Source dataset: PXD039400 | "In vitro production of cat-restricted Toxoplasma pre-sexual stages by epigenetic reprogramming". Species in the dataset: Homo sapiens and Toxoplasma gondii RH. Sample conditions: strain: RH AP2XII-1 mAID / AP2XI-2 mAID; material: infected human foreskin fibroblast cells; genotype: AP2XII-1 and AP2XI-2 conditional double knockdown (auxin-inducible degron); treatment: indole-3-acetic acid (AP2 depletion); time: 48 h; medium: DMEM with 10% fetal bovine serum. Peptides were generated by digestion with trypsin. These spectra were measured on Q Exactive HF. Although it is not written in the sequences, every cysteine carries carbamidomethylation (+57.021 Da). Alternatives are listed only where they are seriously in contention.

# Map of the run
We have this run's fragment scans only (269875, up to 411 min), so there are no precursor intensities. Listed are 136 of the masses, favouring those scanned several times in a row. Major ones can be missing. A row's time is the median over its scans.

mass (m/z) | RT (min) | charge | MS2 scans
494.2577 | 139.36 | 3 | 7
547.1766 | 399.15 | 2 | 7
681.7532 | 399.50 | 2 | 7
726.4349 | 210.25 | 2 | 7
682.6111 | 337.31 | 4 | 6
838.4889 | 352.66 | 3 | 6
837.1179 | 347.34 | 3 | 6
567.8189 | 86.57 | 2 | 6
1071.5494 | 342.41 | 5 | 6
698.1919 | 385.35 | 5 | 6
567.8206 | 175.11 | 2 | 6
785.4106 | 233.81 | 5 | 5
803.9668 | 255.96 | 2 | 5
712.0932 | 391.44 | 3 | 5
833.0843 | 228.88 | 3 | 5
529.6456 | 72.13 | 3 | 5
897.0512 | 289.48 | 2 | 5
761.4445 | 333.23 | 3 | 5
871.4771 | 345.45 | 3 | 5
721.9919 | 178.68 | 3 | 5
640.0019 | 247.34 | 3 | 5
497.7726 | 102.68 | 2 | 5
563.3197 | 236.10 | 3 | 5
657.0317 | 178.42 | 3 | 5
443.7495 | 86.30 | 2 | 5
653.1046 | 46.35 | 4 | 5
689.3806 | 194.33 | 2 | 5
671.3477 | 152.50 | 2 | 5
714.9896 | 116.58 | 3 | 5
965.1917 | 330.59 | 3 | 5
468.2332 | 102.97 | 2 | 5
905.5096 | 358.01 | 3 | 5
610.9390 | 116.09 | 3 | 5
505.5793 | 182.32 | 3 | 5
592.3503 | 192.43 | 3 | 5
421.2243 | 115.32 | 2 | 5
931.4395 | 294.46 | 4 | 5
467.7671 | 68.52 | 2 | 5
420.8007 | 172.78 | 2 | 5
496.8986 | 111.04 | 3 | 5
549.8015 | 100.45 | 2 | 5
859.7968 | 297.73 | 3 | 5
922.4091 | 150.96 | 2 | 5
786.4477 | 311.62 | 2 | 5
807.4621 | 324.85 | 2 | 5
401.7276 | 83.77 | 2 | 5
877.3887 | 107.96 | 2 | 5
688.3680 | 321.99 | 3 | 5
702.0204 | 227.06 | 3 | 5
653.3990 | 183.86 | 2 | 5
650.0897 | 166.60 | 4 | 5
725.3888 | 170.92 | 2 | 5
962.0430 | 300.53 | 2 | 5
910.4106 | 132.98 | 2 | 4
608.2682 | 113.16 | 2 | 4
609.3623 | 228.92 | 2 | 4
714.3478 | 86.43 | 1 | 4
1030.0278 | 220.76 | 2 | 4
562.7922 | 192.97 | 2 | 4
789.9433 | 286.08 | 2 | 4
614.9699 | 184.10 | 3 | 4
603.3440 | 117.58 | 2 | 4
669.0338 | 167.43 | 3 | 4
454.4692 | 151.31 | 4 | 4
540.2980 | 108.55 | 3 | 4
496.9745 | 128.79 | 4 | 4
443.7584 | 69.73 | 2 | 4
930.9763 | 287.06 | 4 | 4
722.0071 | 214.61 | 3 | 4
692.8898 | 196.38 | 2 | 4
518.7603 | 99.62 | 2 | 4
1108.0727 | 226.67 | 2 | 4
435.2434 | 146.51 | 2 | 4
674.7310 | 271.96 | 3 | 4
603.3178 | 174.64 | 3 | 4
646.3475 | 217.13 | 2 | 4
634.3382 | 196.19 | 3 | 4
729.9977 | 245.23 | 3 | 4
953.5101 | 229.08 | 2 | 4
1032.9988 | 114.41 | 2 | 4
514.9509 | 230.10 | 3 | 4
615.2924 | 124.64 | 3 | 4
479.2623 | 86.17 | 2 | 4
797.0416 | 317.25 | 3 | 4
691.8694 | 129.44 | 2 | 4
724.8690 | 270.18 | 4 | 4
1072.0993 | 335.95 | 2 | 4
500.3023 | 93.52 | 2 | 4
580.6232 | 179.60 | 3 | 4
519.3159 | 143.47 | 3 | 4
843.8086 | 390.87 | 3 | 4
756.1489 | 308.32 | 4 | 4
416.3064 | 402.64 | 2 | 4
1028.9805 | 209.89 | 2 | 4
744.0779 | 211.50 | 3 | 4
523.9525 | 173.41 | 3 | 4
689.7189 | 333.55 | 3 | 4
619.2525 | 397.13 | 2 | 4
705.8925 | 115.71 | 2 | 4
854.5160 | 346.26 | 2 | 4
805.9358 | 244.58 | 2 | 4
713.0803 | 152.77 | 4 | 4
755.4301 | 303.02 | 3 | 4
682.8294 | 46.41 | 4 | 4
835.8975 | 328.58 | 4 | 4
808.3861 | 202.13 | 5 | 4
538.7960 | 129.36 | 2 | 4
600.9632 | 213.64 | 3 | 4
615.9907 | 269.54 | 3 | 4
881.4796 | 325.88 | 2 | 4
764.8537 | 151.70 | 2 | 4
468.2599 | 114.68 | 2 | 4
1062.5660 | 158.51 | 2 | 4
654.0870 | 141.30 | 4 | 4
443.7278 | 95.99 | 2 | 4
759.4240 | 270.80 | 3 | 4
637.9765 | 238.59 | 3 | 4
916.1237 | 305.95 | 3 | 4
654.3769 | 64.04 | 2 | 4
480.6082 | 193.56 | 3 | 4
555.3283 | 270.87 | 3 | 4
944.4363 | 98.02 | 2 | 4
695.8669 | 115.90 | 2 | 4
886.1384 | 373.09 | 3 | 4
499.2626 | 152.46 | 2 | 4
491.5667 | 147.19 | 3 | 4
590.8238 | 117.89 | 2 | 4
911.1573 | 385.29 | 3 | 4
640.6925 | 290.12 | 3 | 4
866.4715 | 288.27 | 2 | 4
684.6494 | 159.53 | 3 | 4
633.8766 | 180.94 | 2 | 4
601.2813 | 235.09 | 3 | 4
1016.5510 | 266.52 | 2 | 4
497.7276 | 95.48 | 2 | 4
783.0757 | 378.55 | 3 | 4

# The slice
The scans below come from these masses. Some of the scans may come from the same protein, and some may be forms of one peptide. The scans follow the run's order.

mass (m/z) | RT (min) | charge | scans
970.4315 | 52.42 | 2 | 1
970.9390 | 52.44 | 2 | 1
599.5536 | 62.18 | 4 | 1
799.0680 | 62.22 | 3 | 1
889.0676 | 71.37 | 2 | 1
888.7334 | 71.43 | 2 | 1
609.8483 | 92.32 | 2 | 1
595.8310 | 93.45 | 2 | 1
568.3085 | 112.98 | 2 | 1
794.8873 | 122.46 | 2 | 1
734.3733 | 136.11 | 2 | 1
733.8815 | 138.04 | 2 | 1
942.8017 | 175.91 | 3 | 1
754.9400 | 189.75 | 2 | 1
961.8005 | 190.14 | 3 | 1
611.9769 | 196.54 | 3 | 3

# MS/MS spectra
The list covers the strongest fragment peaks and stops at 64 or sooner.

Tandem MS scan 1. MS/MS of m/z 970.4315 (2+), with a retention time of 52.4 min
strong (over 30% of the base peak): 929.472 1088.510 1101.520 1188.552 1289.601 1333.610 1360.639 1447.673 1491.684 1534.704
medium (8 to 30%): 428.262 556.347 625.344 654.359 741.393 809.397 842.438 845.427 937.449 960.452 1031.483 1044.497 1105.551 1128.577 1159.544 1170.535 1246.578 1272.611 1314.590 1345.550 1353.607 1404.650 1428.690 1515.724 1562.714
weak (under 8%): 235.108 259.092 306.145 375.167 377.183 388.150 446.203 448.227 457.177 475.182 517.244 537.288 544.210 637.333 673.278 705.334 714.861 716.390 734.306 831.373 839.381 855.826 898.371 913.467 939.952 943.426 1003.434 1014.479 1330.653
Labelled peaks: 428.26 is y4; 654.36 is y6; 741.39 is y7; 842.44 is y8; 929.47 is y9; 1044.50 is y10; 1101.52 is y11; 1188.55 is y12; 1289.60 is y13; 1360.64 is y14; 1447.67 is y15; 1534.70 is y16; 259.09 is b2; 637.33 is y6-NH3; 1170.54 is y12-H2O; 388.15 is b3-H2O; 475.18 is b4-H2O; 734.31 is b7-H2O; 235.11 is internal-FS
Candidate sequences:
1. EEFSSATSGDSTSPEGPVR (confidence 99%)
Source protein: SUSA family (BN1205_028990, V4Z352, Toxoplasma gondii)

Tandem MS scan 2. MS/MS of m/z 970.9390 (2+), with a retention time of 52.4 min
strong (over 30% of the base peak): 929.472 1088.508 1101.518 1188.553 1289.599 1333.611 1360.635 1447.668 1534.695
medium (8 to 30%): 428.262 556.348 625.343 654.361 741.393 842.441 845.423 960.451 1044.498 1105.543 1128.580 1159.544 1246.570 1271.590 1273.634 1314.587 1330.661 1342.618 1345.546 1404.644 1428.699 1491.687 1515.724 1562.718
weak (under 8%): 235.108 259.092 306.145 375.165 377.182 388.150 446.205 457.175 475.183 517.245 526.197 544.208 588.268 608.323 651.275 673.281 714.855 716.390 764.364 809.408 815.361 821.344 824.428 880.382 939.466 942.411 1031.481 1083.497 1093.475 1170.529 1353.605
Labelled peaks: 428.26 is y4; 654.36 is y6; 741.39 is y7; 842.44 is y8; 929.47 is y9; 1044.50 is y10; 1101.52 is y11; 1188.55 is y12; 1289.60 is y13; 1360.64 is y14; 1447.67 is y15; 1534.70 is y16; 259.09 is b2; 824.43 is y8-H2O; 1083.50 is y11-H2O; 1170.53 is y12-H2O; 1271.59 is y13-H2O; 1342.62 is y14-H2O; 388.15 is b3-H2O; 475.18 is b4-H2O; 235.11 is internal-FS
Candidate sequences:
1. EEFSSATSGDSTSPEGPVR isolated at M+1 (confidence 99%)
Source protein: SUSA family (BN1205_028990, V4Z352, Toxoplasma gondii)

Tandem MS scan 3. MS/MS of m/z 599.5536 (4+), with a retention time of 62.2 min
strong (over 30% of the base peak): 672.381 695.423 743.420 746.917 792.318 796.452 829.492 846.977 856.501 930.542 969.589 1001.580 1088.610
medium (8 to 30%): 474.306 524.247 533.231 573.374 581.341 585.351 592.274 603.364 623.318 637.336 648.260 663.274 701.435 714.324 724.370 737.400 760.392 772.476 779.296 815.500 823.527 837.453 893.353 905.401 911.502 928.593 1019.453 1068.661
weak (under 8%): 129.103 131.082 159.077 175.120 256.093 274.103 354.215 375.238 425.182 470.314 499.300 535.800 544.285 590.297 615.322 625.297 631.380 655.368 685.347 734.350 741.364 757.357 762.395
Labelled peaks: 585.35 is y6; 672.38 is y7; 743.42 is y8; 856.50 is y9; 969.59 is y10; 1068.66 is y11; 603.36 is y12²⁺; 746.92 is y15²⁺; 796.45 is y16²⁺; 846.98 is y17²⁺; 911.50 is y18²⁺; 159.08 is b2; 274.10 is b3; 129.10 is y1-H2O; 256.09 is b3-H2O; 131.08 is a2; 425.18 is internal-TADH
Candidate sequences:
1. SADGNEETVTADHVLIASGGRPAK (confidence 99%)
Source protein: Glutathione reductase (BN1205_004990, A0A125YVR9, Toxoplasma gondii)

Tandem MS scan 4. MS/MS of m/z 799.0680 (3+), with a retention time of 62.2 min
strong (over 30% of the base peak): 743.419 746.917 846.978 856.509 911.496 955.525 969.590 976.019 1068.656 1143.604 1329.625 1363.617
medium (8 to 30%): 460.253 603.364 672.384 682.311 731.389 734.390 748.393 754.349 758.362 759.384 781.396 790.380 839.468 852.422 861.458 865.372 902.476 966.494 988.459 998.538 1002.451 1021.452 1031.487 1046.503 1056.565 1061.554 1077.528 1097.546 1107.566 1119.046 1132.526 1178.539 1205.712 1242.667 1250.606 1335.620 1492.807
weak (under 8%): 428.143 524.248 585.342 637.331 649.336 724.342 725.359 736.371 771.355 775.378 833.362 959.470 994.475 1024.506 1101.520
The same neutral mass as scan 3, at another charge and at about the same time. Recurring here: scan 3's y8, y9, y10, y11, y12²⁺, y15²⁺, y17²⁺ and y18²⁺.
Labelled peaks: 585.34 is y6; 672.38 is y7; 743.42 is y8; 856.51 is y9; 969.59 is y10; 1068.66 is y11; 1205.71 is y12; 603.36 is y12²⁺; 1492.81 is y15; 746.92 is y15²⁺; 846.98 is y17²⁺; 911.50 is y18²⁺; 976.02 is y19²⁺; 1061.55 is y21²⁺; 1119.05 is y22²⁺; 839.47 is y9-NH3; 902.48 is y18-H2O²⁺; 428.14 is b5-NH3
Candidate sequences:
1. SADGNEETVTADHVLIASGGRPAK (confidence 99%)
Source protein: Glutathione reductase (BN1205_004990, A0A125YVR9, Toxoplasma gondii)

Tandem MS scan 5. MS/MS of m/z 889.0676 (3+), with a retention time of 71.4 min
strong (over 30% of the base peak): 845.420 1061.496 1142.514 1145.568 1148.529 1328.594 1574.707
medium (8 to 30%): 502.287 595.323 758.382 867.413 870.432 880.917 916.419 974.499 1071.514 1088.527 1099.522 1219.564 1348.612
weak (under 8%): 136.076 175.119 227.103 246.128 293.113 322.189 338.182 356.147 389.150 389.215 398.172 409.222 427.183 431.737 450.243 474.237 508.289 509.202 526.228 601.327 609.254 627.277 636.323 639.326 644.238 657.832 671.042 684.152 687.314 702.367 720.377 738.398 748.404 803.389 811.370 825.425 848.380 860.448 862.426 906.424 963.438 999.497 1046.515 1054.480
Labelled peaks: 175.12 is y1; 338.18 is y2; 409.22 is y3; 508.29 is y4; 595.32 is y5; 758.38 is y6; 845.42 is y7; 1061.50 is y9; 1148.53 is y10; 1219.56 is y11; 1348.61 is y12; 1574.71 is y14; 356.15 is internal-EPE; 427.18 is internal-PEEA; 526.23 is internal-PENNA; 627.28 is internal-PENNAT; 136.08 is immonium Y
Candidate sequences:
1. AVYEPENNATPEEASSESYSVAYR isolated at M+2 (confidence 90%)
Source protein: SUSA family (BN1205_028990, V4Z352, Toxoplasma gondii)

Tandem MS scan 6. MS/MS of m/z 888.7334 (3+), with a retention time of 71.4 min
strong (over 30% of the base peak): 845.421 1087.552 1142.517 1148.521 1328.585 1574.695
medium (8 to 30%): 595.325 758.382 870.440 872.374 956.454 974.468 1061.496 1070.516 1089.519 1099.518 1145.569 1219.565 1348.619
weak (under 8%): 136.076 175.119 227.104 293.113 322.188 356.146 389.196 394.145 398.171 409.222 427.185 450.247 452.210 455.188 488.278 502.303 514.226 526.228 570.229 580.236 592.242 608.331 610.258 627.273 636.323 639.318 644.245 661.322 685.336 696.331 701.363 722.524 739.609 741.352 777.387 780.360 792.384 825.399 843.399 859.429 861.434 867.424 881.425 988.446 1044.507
Labelled peaks: 175.12 is y1; 409.22 is y3; 595.33 is y5; 758.38 is y6; 845.42 is y7; 974.47 is y8; 1061.50 is y9; 1148.52 is y10; 1219.57 is y11; 1348.62 is y12; 1574.70 is y14; 988.45 is b9; 741.35 is y6-NH3; 956.45 is y8-H2O; 356.15 is internal-EPE; 427.19 is internal-PEEA; 455.19 is internal-PENN; 526.23 is internal-PENNA; 627.27 is internal-PENNAT; 136.08 is immonium Y
Candidate sequences:
1. AVYEPENNATPEEASSESYSVAYR isolated at M+1 (confidence 99%)
Source protein: SUSA family (BN1205_028990, V4Z352, Toxoplasma gondii)

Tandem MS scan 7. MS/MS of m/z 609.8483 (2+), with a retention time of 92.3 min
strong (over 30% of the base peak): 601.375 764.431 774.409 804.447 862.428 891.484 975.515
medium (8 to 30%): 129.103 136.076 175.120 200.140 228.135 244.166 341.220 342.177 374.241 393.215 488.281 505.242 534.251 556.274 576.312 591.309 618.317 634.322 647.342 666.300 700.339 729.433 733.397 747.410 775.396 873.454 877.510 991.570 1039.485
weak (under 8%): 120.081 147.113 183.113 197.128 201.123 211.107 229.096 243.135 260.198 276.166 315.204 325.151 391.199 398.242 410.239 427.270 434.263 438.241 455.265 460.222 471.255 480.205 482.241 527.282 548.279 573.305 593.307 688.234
Labelled peaks: 147.11 is y1; 260.20 is y2; 374.24 is y3; 488.28 is y4; 601.38 is y5; 764.43 is y6; 877.51 is y7; 991.57 is y8; 228.14 is b2; 342.18 is b3; 455.27 is b4; 618.32 is b5; 129.10 is y1-H2O; 471.26 is y4-NH3; 747.41 is y6-NH3; 211.11 is b2-NH3; 325.15 is b3-NH3; 438.24 is b4-NH3; 200.14 is a2; 427.27 is a4; 391.20 is internal-NIY; 505.24 is internal-NNIY; 136.08 is immonium Y
Candidate sequences:
1. LNNIYLNNLK (confidence 99%)
Source protein: Glutathione reductase (BN1205_004990, A0A125YVR9, Toxoplasma gondii)

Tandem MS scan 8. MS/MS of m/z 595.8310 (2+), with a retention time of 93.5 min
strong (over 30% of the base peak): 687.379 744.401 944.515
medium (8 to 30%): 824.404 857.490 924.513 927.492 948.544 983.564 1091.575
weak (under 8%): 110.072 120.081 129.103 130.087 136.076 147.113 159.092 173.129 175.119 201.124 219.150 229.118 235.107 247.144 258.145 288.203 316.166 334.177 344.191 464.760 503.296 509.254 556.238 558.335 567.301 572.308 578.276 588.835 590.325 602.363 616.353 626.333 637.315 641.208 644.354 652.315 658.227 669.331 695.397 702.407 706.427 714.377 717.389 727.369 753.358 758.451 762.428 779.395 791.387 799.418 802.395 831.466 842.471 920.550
Labelled peaks: 175.12 is y1; 288.20 is y2; 503.30 is y4; 590.33 is y5; 687.38 is y6; 344.19 is y6²⁺; 744.40 is y7; 857.49 is y8; 944.52 is y9; 1091.58 is y10; 247.14 is b2; 334.18 is b3; 572.31 is y5-H2O; 727.37 is y7-NH3; 927.49 is y9-NH3; 316.17 is b3-H2O; 219.15 is a2; 173.13 is internal-SL-CO; 201.12 is internal-SL; 235.11 is internal-FS; 258.15 is internal-SLG; 120.08 is immonium F
Candidate sequences:
1. VFSLGPSNTLR (confidence 99%)
Source protein: SUSA family (BN1205_028990, V4Z352, Toxoplasma gondii)

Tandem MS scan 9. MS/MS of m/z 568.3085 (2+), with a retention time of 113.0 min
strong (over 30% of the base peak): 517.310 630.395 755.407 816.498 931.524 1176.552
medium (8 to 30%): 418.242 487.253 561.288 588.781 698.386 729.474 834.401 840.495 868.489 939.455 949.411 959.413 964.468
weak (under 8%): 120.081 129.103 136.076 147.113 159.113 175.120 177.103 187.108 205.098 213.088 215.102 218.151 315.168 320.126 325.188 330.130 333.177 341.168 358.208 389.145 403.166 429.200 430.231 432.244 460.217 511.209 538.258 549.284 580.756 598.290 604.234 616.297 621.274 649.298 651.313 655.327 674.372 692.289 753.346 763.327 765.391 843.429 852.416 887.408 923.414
Labelled peaks: 175.12 is y1; 418.24 is y4; 517.31 is y5; 630.40 is y6; 816.50 is y8; 931.52 is y9; 205.10 is b2; 320.13 is b3; 389.15 is b4-H2O; 177.10 is a2; 159.11 is internal-SV-CO; 187.11 is internal-SV; 120.08 is immonium F
Candidate sequences:
1. GFDSVIVSVGR (confidence 99%)
Source protein: Glutathione reductase (BN1205_004990, A0A125YVR9, Toxoplasma gondii)

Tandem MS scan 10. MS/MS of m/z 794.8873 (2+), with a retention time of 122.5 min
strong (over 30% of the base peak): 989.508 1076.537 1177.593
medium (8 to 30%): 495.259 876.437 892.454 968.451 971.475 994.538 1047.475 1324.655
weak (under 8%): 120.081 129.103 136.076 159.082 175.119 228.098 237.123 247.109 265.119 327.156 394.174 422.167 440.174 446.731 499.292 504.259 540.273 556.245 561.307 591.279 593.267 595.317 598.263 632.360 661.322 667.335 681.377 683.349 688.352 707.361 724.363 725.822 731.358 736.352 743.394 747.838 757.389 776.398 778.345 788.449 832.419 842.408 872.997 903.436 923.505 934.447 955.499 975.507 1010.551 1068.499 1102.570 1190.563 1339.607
Labelled peaks: 175.12 is y1; 595.32 is y5; 724.36 is y6; 892.45 is y8; 446.73 is y8²⁺; 989.51 is y9; 495.26 is y9²⁺; 1076.54 is y10; 1177.59 is y11; 1324.66 is y12; 265.12 is b2; 247.11 is b2-H2O; 394.17 is b3-H2O; 237.12 is a2; 661.32 is internal-PAEYLS; 120.08 is immonium F; 136.08 is immonium Y
Candidate sequences:
1. YTFTSPPAEYLSGR (confidence 99%)
Source protein: SUSA family (BN1205_028990, V4Z352, Toxoplasma gondii)

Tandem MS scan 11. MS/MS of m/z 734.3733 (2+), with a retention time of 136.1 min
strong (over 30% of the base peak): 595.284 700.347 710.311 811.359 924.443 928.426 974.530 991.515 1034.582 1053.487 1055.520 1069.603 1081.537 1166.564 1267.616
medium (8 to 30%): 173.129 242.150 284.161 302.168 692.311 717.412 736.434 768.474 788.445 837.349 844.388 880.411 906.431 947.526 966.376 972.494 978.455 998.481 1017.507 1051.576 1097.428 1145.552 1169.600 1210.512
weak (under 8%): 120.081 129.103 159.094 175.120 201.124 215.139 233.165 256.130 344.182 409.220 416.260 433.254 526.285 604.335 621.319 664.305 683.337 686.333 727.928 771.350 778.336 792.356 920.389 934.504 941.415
Labelled peaks: 175.12 is y1; 409.22 is y3; 595.28 is y5; 710.31 is y6; 811.36 is y7; 924.44 is y8; 1053.49 is y9; 1166.56 is y10; 1267.62 is y11; 201.12 is b2; 302.17 is b3; 906.43 is y8-H2O; 284.16 is b3-H2O; 526.29 is b5-H2O; 173.13 is a2; 215.14 is internal-LT; 344.18 is internal-TLE; 120.08 is immonium F
Candidate sequences:
1. SLTLELTN(deam)GESFR (confidence 99%)
Source protein: Glutathione reductase (BN1205_004990, A0A125YVR9, Toxoplasma gondii)

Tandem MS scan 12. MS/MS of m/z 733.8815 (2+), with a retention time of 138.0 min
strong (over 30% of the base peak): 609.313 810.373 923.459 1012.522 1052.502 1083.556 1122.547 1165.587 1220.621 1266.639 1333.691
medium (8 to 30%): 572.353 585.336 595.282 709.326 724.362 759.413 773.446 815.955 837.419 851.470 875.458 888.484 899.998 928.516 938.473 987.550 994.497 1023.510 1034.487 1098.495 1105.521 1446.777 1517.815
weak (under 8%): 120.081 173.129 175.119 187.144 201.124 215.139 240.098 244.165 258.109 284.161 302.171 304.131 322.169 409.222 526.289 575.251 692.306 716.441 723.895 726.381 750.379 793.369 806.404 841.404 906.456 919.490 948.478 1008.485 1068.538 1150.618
Relative to scan 11, this peptide measures about 0.98 Da lighter. The peaks in common include scan 11's b2, b3, y1, y3 and y5. Moved by the same mass: that scan's y6 to 709.33, y7 to 810.37, y8 to 923.46, y9 to 1052.50, y10 to 1165.59.
Labelled peaks: 175.12 is y1; 409.22 is y3; 595.28 is y5; 709.33 is y6; 810.37 is y7; 923.46 is y8; 1052.50 is y9; 1165.59 is y10; 1266.64 is y11; 201.12 is b2; 302.17 is b3; 692.31 is y6-NH3; 1034.49 is y9-H2O; 284.16 is b3-H2O; 526.29 is b5-H2O; 173.13 is a2; 120.08 is immonium F
Candidate sequences:
1. SLTLELTNGESFR (confidence 99%)
Source protein: Glutathione reductase (BN1205_004990, A0A125YVR9, Toxoplasma gondii)
Likely also present: SSTAGPALALLHAHTSDVNALR [z=3] - 572.35 is y5; 875.46 is y8; 1012.52 is y9; 1083.56 is y10; 1220.62 is y11; 1333.69 is y12; 1446.78 is y13; 1517.82 is y14

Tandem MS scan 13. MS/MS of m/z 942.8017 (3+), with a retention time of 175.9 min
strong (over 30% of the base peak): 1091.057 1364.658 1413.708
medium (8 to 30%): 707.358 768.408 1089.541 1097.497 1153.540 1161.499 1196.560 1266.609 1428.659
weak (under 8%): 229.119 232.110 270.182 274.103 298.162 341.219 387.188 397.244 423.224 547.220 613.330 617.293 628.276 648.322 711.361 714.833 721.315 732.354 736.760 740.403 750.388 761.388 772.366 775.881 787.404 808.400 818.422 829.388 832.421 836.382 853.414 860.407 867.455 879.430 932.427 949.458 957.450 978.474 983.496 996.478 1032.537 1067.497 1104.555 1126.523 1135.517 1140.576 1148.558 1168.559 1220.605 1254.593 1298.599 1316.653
Labelled peaks: 648.32 is y6; 818.42 is y8; 1148.56 is y11; 1316.65 is y13; 775.88 is y15²⁺; 1091.06 is y21²⁺; 1220.61 is y23²⁺; 229.12 is b2; 387.19 is b4; 547.22 is b5; 983.50 is y19-NH3²⁺; 628.28 is b6-H2O; 270.18 is internal-VGL; 274.10 is internal-DSA; 397.24 is internal-VPTV
Candidate sequences:
1. LDSACVPTVVFSHPPAACVGLTEAEAK (confidence 90%)
Source protein: Glutathione reductase (BN1205_004990, A0A125YVR9, Toxoplasma gondii)

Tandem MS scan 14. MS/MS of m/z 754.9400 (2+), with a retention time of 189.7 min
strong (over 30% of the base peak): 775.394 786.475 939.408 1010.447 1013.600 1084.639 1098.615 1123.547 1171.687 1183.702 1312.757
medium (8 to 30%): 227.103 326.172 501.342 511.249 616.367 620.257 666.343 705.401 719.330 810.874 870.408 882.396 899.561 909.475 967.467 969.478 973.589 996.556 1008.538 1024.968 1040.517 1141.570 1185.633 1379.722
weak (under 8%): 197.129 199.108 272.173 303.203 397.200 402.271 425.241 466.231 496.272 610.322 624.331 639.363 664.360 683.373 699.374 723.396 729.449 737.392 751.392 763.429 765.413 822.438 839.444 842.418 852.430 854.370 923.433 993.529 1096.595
Labelled peaks: 303.20 is y3; 402.27 is y4; 501.34 is y5; 616.37 is y6; 729.45 is y7; 786.48 is y8; 899.56 is y9; 1013.60 is y10; 1084.64 is y11; 1183.70 is y12; 1312.76 is y13; 705.40 is y14²⁺; 197.13 is b2; 326.17 is b3; 425.24 is b4; 496.27 is b5; 610.32 is b6; 723.40 is b7; 1008.54 is b10; 199.11 is internal-PE-CO; 227.10 is internal-PE; 511.25 is internal-PEVAN
Candidate sequences:
1. VPEVANLGLDVVGVK (confidence 99%)
Source protein: Glutathione reductase (BN1205_004990, A0A125YVR9, Toxoplasma gondii)

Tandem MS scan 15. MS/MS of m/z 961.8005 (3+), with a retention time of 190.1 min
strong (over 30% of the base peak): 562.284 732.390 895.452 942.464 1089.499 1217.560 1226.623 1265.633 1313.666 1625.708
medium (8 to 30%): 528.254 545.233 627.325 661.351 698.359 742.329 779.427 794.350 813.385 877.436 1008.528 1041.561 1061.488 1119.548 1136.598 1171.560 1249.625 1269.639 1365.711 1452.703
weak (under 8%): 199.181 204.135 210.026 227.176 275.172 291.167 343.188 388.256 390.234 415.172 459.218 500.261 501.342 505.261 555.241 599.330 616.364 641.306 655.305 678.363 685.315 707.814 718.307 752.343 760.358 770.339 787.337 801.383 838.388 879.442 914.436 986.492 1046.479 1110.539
Labelled peaks: 204.14 is y2; 291.17 is y3; 390.23 is y4; 505.26 is y5; 562.28 is y6; 661.35 is y7; 732.39 is y8; 895.45 is y9; 1008.53 is y10; 1136.60 is y11; 1265.63 is y12; 415.17 is b4; 528.25 is b5; 627.33 is b6; 698.36 is b7; 813.39 is b8; 1089.50 is b10; 1217.56 is b11; 877.44 is y9-H2O; 707.81 is b13-H2O²⁺; 500.26 is a5; 599.33 is a6
Candidate sequences:
1. HGGYIVADEFQNTSVEQIYAVGDVSGK (confidence 99%)
Source protein: Glutathione reductase (BN1205_004990, A0A125YVR9, Toxoplasma gondii)

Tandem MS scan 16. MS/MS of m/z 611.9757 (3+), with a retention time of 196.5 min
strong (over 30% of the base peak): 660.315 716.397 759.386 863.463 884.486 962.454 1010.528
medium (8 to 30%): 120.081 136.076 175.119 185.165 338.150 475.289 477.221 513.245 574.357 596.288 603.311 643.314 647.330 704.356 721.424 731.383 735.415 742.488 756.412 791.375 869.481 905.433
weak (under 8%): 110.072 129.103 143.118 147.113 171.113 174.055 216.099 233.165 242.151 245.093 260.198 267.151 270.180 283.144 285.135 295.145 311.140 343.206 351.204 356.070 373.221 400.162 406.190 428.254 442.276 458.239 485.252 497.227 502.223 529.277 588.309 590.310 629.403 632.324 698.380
Labelled peaks: 175.12 is y1; 406.19 is y3; 477.22 is y4; 590.31 is y5; 647.33 is y6; 704.36 is y7; 791.38 is y8; 905.43 is y10; 962.45 is y11; 285.14 is b2; 400.16 is b3; 513.25 is b4; 660.32 is b5; 759.39 is b6; 485.25 is a4; 632.32 is a5; 242.15 is internal-GLA; 270.18 is internal-VIG; 110.07 is immonium H; 120.08 is immonium F
Candidate sequences:
1. HFDLFVIGGGSGGLACAR (confidence 99%)
Source protein: Glutathione reductase (BN1205_004990, A0A125YVR9, Toxoplasma gondii)
Likely also present: LVFFLTETPR [z=2] - 373.22 is y3; 603.31 is y5; 716.40 is y6; 863.46 is y7; 1010.53 is y8

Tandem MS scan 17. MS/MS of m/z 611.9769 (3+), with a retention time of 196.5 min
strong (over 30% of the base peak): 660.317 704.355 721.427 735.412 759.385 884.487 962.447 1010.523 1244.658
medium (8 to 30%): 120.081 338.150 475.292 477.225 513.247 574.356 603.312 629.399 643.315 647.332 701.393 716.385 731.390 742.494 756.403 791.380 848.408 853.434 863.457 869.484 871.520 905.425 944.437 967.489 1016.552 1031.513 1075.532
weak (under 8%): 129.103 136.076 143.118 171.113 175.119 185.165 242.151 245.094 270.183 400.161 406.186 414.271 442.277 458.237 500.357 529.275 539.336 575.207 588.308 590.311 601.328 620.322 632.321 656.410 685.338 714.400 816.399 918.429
The same precursor as scan 16 and at about the same time. Shared peaks include that scan's y3, y4, y5, y6, y7, y8, y10 and y11.
Labelled peaks: 175.12 is y1; 406.19 is y3; 477.23 is y4; 590.31 is y5; 647.33 is y6; 704.36 is y7; 791.38 is y8; 848.41 is y9; 905.43 is y10; 962.45 is y11; 1075.53 is y12; 400.16 is b3; 513.25 is b4; 660.32 is b5; 759.39 is b6; 944.44 is y11-H2O; 632.32 is a5; 731.39 is a6; 242.15 is internal-GLA; 270.18 is internal-VIG; 120.08 is immonium F
Candidate sequences:
1. HFDLFVIGGGSGGLACAR (confidence 99%)
Source protein: Glutathione reductase (BN1205_004990, A0A125YVR9, Toxoplasma gondii)

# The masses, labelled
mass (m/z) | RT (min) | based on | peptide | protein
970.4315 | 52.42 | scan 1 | EEFSSATSGDSTSPEGPVR | SUSA family (V4Z352)
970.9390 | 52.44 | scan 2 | EEFSSATSGDSTSPEGPVR isolated at M+1 | SUSA family (V4Z352)
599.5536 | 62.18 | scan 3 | SADGNEETVTADHVLIASGGRPAK | Glutathione reductase (A0A125YVR9)
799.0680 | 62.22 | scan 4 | SADGNEETVTADHVLIASGGRPAK | Glutathione reductase (A0A125YVR9)
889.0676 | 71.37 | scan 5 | AVYEPENNATPEEASSESYSVAYR isolated at M+2 | SUSA family (V4Z352)
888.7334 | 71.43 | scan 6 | AVYEPENNATPEEASSESYSVAYR isolated at M+1 | SUSA family (V4Z352)
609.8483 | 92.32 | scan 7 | LNNIYLNNLK | Glutathione reductase (A0A125YVR9)
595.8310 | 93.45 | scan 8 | VFSLGPSNTLR | SUSA family (V4Z352)
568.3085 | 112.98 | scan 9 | GFDSVIVSVGR | Glutathione reductase (A0A125YVR9)
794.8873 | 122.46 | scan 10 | YTFTSPPAEYLSGR | SUSA family (V4Z352)
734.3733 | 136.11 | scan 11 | SLTLELTN(deam)GESFR | Glutathione reductase (A0A125YVR9)
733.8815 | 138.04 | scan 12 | SLTLELTNGESFR | Glutathione reductase (A0A125YVR9)
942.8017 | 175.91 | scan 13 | LDSACVPTVVFSHPPAACVGLTEAEAK | Glutathione reductase (A0A125YVR9)
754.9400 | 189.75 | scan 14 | VPEVANLGLDVVGVK | Glutathione reductase (A0A125YVR9)
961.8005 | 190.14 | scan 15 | HGGYIVADEFQNTSVEQIYAVGDVSGK | Glutathione reductase (A0A125YVR9)
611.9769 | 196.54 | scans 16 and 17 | HFDLFVIGGGSGGLACAR | Glutathione reductase (A0A125YVR9)

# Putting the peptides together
- Scans 1, 2, 5, 6, 8 and 10: 4 peptides of SUSA family (BN1205_028990, V4Z352, Toxoplasma gondii). These scans cover residues 32-42, 50-73 and 102-134 of its 367 residues.
- Scans 3, 4, 7, 9, 11, 12, 13, 14, 15, 16 and 17: 8 peptides of Glutathione reductase (BN1205_004990, A0A125YVR9, Toxoplasma gondii). These scans cover residues 12-29, 103-112, 144-167, 263-301, 304-330 and 357-383 of its 487 residues.